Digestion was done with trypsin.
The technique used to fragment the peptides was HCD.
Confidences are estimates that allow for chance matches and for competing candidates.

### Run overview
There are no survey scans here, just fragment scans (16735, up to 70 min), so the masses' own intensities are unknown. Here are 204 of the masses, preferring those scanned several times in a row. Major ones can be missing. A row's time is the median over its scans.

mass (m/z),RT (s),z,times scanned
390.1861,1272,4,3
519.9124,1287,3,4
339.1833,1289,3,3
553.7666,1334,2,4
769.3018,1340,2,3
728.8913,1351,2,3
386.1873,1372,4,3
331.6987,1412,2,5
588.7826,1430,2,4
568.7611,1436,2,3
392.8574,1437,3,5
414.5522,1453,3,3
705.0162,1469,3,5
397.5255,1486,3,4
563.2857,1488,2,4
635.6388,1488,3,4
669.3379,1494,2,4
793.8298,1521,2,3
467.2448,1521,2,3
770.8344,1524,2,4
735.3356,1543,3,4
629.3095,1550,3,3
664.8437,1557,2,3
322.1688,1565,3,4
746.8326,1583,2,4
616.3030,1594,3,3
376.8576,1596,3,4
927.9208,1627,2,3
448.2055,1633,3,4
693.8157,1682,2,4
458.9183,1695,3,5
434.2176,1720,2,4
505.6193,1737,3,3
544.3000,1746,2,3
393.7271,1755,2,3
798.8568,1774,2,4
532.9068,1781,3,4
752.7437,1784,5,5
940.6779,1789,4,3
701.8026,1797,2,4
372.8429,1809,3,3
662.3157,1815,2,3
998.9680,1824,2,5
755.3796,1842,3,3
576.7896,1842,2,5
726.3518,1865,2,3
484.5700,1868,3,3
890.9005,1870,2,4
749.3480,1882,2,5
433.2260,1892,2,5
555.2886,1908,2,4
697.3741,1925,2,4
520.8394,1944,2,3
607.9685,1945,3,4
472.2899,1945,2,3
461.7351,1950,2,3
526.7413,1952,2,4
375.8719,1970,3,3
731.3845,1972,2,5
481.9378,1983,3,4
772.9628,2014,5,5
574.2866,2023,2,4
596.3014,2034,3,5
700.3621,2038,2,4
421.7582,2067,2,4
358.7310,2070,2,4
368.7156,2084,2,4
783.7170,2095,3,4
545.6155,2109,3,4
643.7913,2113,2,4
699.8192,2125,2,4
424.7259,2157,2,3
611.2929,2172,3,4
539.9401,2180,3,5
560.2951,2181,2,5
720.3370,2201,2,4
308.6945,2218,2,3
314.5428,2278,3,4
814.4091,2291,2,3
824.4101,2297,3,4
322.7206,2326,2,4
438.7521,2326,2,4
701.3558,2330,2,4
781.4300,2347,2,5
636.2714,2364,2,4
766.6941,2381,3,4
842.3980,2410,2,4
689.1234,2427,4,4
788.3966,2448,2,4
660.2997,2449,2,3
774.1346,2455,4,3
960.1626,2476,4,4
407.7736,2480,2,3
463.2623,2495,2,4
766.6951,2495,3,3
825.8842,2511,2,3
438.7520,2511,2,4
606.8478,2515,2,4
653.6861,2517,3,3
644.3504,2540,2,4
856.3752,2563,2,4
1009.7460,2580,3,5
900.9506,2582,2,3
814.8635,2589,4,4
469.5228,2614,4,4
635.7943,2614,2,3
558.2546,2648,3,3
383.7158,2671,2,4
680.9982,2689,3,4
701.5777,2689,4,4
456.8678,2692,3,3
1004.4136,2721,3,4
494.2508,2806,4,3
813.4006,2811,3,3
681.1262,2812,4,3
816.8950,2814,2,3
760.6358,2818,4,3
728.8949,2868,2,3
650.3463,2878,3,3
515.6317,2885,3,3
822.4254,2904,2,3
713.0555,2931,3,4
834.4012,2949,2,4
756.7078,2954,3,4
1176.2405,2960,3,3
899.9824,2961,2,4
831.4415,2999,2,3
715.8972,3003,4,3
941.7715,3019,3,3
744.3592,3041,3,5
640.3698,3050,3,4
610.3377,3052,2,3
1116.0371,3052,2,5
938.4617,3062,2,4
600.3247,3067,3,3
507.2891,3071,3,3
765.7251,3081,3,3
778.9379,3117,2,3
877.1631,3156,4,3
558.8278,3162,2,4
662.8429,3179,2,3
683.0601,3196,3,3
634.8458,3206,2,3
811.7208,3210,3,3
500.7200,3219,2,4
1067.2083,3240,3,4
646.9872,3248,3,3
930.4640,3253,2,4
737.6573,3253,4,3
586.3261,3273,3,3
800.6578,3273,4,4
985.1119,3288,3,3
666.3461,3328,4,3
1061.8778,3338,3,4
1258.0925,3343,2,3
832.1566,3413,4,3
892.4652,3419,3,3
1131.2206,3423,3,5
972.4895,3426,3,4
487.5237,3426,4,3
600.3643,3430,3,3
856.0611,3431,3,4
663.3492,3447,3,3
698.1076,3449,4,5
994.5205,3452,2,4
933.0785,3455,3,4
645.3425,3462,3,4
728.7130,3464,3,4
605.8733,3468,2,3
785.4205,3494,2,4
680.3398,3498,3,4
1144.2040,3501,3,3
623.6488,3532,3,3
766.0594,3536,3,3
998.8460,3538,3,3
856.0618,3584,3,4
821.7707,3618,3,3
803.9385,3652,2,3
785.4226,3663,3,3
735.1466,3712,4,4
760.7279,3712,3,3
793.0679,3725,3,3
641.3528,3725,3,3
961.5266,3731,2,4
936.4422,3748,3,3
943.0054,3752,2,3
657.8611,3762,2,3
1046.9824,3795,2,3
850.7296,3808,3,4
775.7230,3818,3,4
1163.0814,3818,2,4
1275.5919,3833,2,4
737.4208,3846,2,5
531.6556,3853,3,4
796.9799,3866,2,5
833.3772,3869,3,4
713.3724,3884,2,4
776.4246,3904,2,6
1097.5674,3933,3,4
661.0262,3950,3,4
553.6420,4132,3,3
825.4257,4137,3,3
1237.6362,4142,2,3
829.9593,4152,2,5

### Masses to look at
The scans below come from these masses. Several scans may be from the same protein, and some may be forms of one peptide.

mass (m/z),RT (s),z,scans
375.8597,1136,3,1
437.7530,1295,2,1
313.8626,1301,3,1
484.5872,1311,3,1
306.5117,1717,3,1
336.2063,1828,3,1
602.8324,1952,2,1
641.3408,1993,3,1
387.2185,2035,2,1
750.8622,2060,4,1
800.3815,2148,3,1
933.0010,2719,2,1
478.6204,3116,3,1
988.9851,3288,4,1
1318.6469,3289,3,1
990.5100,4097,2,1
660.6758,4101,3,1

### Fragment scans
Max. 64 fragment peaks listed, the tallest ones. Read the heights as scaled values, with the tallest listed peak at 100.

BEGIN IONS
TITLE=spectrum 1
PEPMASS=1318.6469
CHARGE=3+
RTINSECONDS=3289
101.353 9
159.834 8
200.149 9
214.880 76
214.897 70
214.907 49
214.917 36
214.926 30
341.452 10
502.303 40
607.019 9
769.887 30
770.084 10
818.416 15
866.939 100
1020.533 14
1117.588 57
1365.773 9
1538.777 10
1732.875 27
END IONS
What each peak is: y14 (1538.777), y14(2+) (769.887), y15(2+) (818.416), y16 (1732.875), y16(2+) (866.939), y19(2+) (1020.533), y21(2+) (1117.588), internal PPPPL (502.303)
ID: SMTNEAAAASAAAAAATEEPPPPLPPPPEPISTEPVETSR at M+1, probability 60%; else other, probability 40%
Protein: Nuclear receptor corepressor 1 (NCOR1, O75376, Homo sapiens), if the peptide is right

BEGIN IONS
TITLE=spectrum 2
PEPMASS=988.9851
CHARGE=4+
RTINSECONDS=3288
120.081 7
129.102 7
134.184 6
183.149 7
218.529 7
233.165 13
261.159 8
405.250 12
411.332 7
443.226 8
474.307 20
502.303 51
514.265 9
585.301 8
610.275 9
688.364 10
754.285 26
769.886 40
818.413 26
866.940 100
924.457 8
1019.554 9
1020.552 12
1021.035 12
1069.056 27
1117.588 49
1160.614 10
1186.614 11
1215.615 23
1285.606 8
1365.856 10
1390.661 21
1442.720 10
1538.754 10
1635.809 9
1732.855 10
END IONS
What each peak is: y6 (688.364), y11 (1215.615), y14 (1538.754), y14(2+) (769.886), y15 (1635.809), y15(2+) (818.413), y16 (1732.855), y16(2+) (866.940), y19(2+) (1020.552), y20(2+) (1069.056), y21(2+) (1117.588), internal PPPL (405.250), internal PPPPL (502.303)
ID: SMTNEAAAASAAAAAATEEPPPPLPPPPEPISTEPVETSR, probability 60%; else other, probability 40%
Protein: Nuclear receptor corepressor 1 (NCOR1, O75376, Homo sapiens), if the peptide is right

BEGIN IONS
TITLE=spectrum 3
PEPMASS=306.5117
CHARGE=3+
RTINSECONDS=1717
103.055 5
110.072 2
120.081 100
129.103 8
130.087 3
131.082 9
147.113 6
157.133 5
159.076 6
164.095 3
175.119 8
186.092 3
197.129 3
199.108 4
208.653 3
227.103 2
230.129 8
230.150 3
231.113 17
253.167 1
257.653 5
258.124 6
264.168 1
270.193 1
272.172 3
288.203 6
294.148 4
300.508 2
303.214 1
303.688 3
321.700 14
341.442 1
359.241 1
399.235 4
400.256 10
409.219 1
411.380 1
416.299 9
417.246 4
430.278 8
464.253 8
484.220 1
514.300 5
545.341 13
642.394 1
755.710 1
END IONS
What each peak is: y1 (147.113), y2 (303.214), y3 (416.299), y3(2+) (208.653), y4 (545.341), y5 (642.394), y5(2+) (321.700), y1-H2O (129.103), y1-NH3 (130.087), y4-H2O(2+) (264.168), b2-H2O (258.124), b4-H2O (484.220), p-H2O(3+) (300.508), internal PE-CO (199.108), internal PE (227.103), internal IR (270.193), internal EIR (399.235), imm F (120.081)
ID: QFPEIRK, probability 99%
Protein: Nuclear receptor corepressor 1 (NCOR1, O75376, Homo sapiens) (or a close relative)

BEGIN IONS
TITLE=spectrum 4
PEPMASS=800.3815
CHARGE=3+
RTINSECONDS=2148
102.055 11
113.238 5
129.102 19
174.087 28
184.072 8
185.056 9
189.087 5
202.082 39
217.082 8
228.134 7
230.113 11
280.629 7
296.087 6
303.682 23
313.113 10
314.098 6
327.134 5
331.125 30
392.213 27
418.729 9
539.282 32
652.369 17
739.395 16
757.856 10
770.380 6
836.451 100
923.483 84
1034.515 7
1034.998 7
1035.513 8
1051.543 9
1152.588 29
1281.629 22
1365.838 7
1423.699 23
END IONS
What each peak is: none made
ID: no confident match
Some peaks fit a peptide that may have been co-isolated: NSESESNKVAAETQSPSLFGSTK [z=3] - b2 (202.082), b3 (331.125), y4 (392.213), y5 (539.282), y6 (652.369), y7 (739.395), y8 (836.451), y9 (923.483), y10 (1051.543), y11 (1152.588), y12 (1281.629), y14 (1423.699)

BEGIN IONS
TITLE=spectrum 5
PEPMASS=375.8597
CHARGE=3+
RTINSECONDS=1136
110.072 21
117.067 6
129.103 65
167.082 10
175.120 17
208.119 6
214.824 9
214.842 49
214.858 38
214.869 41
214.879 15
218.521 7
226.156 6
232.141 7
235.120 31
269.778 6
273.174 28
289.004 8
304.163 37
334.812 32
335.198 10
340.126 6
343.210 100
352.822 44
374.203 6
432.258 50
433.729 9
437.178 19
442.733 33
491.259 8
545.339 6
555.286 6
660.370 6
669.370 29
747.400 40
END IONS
What each peak is: y1 (175.120), y2 (304.163), y3 (432.258), y4 (545.339), y4(2+) (273.174), y5 (660.370), y6 (747.400), y6(2+) (374.203), y7(2+) (442.733), y8(2+) (491.259), y3-NH3(2+) (208.119), y7-H2O(2+) (433.729), a2 (117.067), internal HSD (340.126), internal PHSD (437.178), imm H (110.072)
ID: GSPHSDLKER, probability 99%
Protein: Nuclear receptor corepressor 1 (NCOR1, O75376, Homo sapiens)

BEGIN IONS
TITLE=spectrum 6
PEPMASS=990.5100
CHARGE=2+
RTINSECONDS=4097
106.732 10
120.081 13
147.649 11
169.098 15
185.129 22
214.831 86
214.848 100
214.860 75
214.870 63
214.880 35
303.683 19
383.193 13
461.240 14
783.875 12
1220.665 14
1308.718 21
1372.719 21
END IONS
What each peak is: y12 (1372.719), b2 (185.129), b4 (461.240), y12-CH4SO (1308.718), imm F (120.081)
ID: IAEFFPDAVLIM[Oxidation]LDNQK, probability 60%; else other, probability 40%
Protein: ER membrane protein complex subunit 9 (EMC9, Q9Y3B6, Homo sapiens), if the peptide is right

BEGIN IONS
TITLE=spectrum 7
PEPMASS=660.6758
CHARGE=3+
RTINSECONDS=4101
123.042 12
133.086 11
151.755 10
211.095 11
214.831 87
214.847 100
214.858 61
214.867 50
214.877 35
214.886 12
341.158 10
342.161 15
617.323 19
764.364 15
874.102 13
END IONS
What each peak is: y5 (617.323), y6 (764.364)
ID: IAEFFPDAVLIM[Oxidation]LDNQK, probability 60%; else other, probability 40%
Protein: ER membrane protein complex subunit 9 (EMC9, Q9Y3B6, Homo sapiens), if the peptide is right

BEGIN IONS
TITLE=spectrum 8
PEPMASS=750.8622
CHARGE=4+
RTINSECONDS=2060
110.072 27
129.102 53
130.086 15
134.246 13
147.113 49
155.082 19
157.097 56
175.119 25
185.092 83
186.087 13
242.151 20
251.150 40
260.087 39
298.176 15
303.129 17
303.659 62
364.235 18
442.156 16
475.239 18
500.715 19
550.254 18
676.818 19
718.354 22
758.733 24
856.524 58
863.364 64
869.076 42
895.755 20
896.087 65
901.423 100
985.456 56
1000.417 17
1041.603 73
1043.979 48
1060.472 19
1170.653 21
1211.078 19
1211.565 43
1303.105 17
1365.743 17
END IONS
What each peak is: y1 (175.119), y3 (475.239), y7 (863.364), y8 (1000.417), y8(2+) (500.715), y9(2+) (550.254), y19(2+) (1043.979), y24(2+) (1303.105), y24(3+) (869.076), y25(3+) (901.423), b2 (185.092), b3 (298.176), a2 (157.097), imm H (110.072)
ID: SPIPGQGYLGTERPSSVSSVHSEGDYHR at M+1, probability 90%
Protein: Nuclear receptor corepressor 1 (NCOR1, O75376, Homo sapiens)

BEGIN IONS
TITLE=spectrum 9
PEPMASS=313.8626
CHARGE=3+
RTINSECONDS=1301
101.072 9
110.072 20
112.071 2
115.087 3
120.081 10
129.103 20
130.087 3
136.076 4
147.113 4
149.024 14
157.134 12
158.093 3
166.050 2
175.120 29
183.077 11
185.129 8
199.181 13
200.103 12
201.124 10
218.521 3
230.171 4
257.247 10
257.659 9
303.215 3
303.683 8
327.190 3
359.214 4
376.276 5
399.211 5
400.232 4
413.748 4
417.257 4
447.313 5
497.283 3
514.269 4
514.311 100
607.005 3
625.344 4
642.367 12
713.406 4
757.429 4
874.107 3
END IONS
What each peak is: y1 (175.120), y2 (303.215), y3 (417.257), y4 (514.311), y4(2+) (257.659), y5 (642.367), y6 (713.406), y7(2+) (413.748), y1-NH3 (158.093), y3-NH3 (400.232), y4-NH3 (497.283), y5-NH3 (625.344), a2 (199.181), internal LA-CO (157.134), internal LA (185.129), internal AQ (200.103), imm Q (101.072)
ID: LLAQPNKR, probability 99%
Protein: Mediator of RNA polymerase II transcription subunit 13-like (MED13L, Q71F56, Homo sapiens)

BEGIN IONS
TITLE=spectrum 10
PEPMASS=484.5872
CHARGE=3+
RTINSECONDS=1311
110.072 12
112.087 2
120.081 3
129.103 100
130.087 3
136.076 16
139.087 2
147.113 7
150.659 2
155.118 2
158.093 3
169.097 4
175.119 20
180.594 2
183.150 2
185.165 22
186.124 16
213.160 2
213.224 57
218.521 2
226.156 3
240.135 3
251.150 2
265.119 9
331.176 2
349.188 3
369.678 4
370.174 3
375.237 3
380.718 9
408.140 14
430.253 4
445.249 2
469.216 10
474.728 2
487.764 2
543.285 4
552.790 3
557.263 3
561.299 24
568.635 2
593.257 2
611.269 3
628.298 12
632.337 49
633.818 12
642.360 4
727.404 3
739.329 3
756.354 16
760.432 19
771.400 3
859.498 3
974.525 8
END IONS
What each peak is: y1 (175.119), y3 (375.237), y5 (561.299), y6 (632.337), y7 (760.432), y7(2+) (380.718), y8 (859.498), y8(2+) (430.253), y9 (974.525), y9(2+) (487.764), y11(2+) (633.818), b2 (186.124), b3 (349.188), b5 (593.257), y1-NH3 (158.093), y5-H2O (543.285), b2-NH3 (169.097), b3-H2O (331.176), internal YED (408.140), imm R-NH3 (112.087), imm Y (136.076)
ID: GKYEDVKAGETVR, probability 99%
Protein: Nuclear receptor corepressor 1 (NCOR1, O75376, Homo sapiens)

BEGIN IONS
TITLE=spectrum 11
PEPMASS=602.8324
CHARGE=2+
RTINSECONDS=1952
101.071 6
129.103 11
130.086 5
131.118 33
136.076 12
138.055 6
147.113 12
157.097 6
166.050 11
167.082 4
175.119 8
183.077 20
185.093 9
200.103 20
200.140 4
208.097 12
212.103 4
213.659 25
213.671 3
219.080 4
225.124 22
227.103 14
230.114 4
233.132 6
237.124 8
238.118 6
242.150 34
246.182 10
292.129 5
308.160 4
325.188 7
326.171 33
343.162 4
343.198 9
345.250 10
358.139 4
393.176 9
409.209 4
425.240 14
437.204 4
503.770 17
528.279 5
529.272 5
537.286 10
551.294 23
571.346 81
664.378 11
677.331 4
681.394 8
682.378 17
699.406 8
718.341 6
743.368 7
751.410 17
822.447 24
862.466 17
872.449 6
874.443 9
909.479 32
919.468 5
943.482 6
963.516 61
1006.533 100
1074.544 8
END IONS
What each peak is: y1 (147.113), y2 (246.182), y3 (345.250), y5 (571.346), y6 (699.406), y7 (862.466), y8 (963.516), b2 (242.150), b3 (343.198), y1-H2O (129.103), y1-NH3 (130.086), y6-H2O (681.394), y6-NH3 (682.378), y9-NH3 (1074.544), y9-H2O(2+) (537.286), b2-NH3 (225.124), b3-H2O (325.188), b3-NH3 (326.171), internal QTY (393.176), internal PEVV (425.240), imm Q (101.071), imm Y (136.076)
ID: LQTYQPEVVK, probability 99%
Protein: Nuclear receptor corepressor 1 (NCOR1, O75376, Homo sapiens)

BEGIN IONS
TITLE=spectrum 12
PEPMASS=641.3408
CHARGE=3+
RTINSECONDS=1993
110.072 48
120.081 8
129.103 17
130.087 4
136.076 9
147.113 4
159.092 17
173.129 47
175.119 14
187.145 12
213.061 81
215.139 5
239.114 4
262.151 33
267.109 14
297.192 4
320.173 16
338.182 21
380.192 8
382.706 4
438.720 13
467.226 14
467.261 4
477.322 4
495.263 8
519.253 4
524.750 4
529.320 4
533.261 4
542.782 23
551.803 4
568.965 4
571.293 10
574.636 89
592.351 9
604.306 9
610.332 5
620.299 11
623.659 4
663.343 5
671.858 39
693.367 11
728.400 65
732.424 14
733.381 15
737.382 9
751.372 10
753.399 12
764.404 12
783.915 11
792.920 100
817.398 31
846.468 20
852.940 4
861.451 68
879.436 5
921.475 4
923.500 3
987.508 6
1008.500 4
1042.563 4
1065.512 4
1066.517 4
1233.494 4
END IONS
What each peak is: y1 (175.119), y2 (262.151), y4 (519.253), y5 (620.299), y6 (733.381), y7 (846.468), y11(2+) (671.858), y12(2+) (728.400), y13(2+) (792.920), y14(2+) (861.451), y14(3+) (574.636), b3 (338.182), b4 (467.226), y11-NH3(2+) (663.343), y13-H2O(2+) (783.915), y14-NH3(2+) (852.940), b3-H2O (320.173), a2 (173.129), internal LT-CO (187.145), internal LT (215.139), internal HE-CO (239.114), internal HE (267.109), internal IHE (380.192), internal PRQDI (610.332), imm H (110.072)
ID: SIHEIPRQDILTQESR, probability 99%
Protein: Nuclear receptor corepressor 1 (NCOR1, O75376, Homo sapiens)

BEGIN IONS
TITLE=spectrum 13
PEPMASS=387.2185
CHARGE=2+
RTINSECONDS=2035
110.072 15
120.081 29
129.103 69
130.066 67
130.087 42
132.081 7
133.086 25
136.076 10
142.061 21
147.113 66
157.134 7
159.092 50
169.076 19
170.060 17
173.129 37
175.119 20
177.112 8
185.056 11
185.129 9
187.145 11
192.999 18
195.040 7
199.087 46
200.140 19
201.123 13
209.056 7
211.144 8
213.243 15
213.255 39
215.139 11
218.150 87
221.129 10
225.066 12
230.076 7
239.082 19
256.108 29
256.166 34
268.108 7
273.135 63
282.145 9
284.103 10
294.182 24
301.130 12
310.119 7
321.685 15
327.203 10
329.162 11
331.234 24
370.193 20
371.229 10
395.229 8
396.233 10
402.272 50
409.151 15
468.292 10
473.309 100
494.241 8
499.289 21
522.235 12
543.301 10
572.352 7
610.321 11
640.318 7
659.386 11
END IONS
What each peak is: y1 (147.113), y2 (218.150), y3 (331.234), y4 (402.272), y5 (473.309), y6 (659.386), b2 (301.130), y1-H2O (129.103), y1-NH3 (130.087), y2-H2O (200.140), y2-NH3 (201.123), y6-NH3(2+) (321.685), b2-NH3 (284.103), a2 (273.135), internal AAI (256.166), internal AAIA (327.203), internal WAA (329.162), imm W (159.092)
ID: NWAAIAK, probability 99%
Protein: Nuclear receptor corepressor 1 (NCOR1, O75376, Homo sapiens)

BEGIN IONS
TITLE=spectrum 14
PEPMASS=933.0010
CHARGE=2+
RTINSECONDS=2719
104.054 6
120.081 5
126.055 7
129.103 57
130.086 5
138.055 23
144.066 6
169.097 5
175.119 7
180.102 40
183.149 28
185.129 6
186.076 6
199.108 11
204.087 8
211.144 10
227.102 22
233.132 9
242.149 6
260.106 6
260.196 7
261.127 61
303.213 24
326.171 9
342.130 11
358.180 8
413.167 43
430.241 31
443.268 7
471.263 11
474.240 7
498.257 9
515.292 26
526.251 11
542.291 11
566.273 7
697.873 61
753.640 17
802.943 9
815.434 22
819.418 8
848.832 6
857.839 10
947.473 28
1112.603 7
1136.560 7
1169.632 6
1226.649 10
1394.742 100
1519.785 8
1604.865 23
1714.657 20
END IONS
What each peak is: y1 (175.119), y4 (430.241), y8 (815.434), y11 (1112.603), y12 (1169.632), y13 (1226.649), y15 (1394.742), y15(2+) (697.873), y17 (1604.865), y17(2+) (802.943), b2 (261.127), b3 (358.180), b4 (471.263), a2 (233.132), a4 (443.268), internal PA (169.097), internal PL-CO (183.149), internal PL (211.144), imm M (104.054)
ID: IM[Oxidation]PLPAGGPSISQGLPASR, probability 99%
Protein: Nuclear receptor corepressor 1 (NCOR1, O75376, Homo sapiens)

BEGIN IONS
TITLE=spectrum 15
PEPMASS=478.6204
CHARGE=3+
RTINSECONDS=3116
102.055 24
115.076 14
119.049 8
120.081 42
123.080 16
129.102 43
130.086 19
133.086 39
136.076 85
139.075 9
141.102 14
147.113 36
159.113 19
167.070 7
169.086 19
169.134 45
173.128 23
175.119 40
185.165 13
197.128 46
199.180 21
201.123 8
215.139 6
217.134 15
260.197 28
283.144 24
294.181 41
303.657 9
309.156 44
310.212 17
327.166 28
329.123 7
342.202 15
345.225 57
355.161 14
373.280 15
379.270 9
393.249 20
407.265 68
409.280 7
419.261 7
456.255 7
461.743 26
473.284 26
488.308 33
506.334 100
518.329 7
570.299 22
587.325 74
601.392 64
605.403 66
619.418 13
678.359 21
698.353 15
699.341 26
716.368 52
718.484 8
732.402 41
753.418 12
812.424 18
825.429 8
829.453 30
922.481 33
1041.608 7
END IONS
What each peak is: y1 (175.119), y3 (345.225), y4 (473.284), y5 (587.325), y6 (716.368), y7 (829.453), y9 (1041.608), b2 (197.128), b3 (294.181), b4 (393.249), b5 (506.334), b6 (605.403), b7 (718.484), y4-NH3 (456.255), y5-NH3 (570.299), y6-H2O (698.353), y6-NH3 (699.341), y7-NH3 (812.424), a2 (169.134), internal PVI (310.212), internal VLE (342.202), internal PPVI (407.265), internal PVIV (409.280), internal PPVIVL (619.418), imm E (102.055)
ID: VPPVIVLENQGLR, probability 98%
Protein: ER membrane protein complex subunit 9 (EMC9, Q9Y3B6, Homo sapiens)

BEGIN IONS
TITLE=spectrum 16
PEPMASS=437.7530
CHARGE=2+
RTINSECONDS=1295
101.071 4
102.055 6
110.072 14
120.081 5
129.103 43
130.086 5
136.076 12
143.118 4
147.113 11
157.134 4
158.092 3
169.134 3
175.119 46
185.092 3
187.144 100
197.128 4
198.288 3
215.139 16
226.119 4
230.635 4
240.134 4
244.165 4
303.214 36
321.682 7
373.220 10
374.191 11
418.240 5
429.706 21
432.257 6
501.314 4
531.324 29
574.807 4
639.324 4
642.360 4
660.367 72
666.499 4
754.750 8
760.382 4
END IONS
What each peak is: y1 (175.119), y2 (303.214), y3 (432.257), y4 (531.324), y5 (660.367), b2 (215.139), y1-NH3 (158.092), y5-H2O (642.360), y5-H2O(2+) (321.682), b2-H2O (197.128), a2 (187.144), imm E (102.055)
ID: TLEVEKR, probability 98%
Protein: Nuclear receptor corepressor 1 (NCOR1, O75376, Homo sapiens)

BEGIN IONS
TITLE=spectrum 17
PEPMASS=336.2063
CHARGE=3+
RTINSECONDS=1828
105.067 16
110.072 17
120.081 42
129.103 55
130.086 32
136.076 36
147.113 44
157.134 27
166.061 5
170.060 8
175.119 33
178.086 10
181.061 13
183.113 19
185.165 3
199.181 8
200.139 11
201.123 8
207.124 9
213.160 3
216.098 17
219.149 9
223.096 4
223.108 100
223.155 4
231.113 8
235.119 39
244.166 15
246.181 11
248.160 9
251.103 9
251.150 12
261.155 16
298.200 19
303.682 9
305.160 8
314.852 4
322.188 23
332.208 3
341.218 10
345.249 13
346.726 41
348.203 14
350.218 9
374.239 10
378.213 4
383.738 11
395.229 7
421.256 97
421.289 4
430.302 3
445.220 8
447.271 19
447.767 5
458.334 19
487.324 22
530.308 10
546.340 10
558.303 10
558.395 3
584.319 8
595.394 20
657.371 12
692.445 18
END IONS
What each peak is: y1 (147.113), y2 (246.181), y3 (345.249), y4 (458.334), y5 (595.394), y5(2+) (298.200), y6 (692.445), y6(2+) (346.726), b2 (216.098), y1-H2O (129.103), y1-NH3 (130.086), internal PHI (348.203), internal HIV (350.218), internal VPHI (447.271), internal PHIVV (546.340), imm H (110.072)
ID: SQVPHIVVK, probability 99%
Protein: Mediator of RNA polymerase II transcription subunit 17 (MED17, Q9NVC6, Homo sapiens)

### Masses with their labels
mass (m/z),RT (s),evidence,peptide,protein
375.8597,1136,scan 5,GSPHSDLKER,NCOR1
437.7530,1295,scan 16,TLEVEKR,NCOR1
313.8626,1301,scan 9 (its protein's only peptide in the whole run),LLAQPNKR,MED13L (rests on one peptide)
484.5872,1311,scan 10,GKYEDVKAGETVR,NCOR1
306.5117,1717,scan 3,QFPEIRK,NCOR1 (or a close relative)
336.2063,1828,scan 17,SQVPHIVVK,MED17
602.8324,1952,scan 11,LQTYQPEVVK,NCOR1
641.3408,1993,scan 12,SIHEIPRQDILTQESR,NCOR1
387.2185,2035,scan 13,NWAAIAK,NCOR1
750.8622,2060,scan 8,SPIPGQGYLGTERPSSVSSVHSEGDYHR at M+1,NCOR1
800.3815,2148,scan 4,no label,-
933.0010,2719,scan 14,IM[Oxidation]PLPAGGPSISQGLPASR,NCOR1
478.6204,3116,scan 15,VPPVIVLENQGLR,EMC9
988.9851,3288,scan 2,SMTNEAAAASAAAAAATEEPPPPLPPPPEPISTEPVETSR (uncertain),"NCOR1, if the peptide is right"
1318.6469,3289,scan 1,SMTNEAAAASAAAAAATEEPPPPLPPPPEPISTEPVETSR at M+1 (uncertain),"NCOR1, if the peptide is right"
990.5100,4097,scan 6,IAEFFPDAVLIM[Oxidation]LDNQK (uncertain),"EMC9, if the peptide is right"
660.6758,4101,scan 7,IAEFFPDAVLIM[Oxidation]LDNQK (uncertain),"EMC9, if the peptide is right"

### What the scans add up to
- Scans 3, 5, 8, 10, 11, 12, 13, 14 and 16: 9 peptides of Nuclear receptor corepressor 1 (NCOR1, O75376, Homo sapiens). These scans cover residues 345-351, 646-652, 1280-1289, 1350-1365, 1433-1445, 1795-1813, 1870-1876, 1989-1998 and 2337-2364 of its 2440 residues. 1 of the peptides could also come from a close relative. Scans 1 and 2 may belong here too.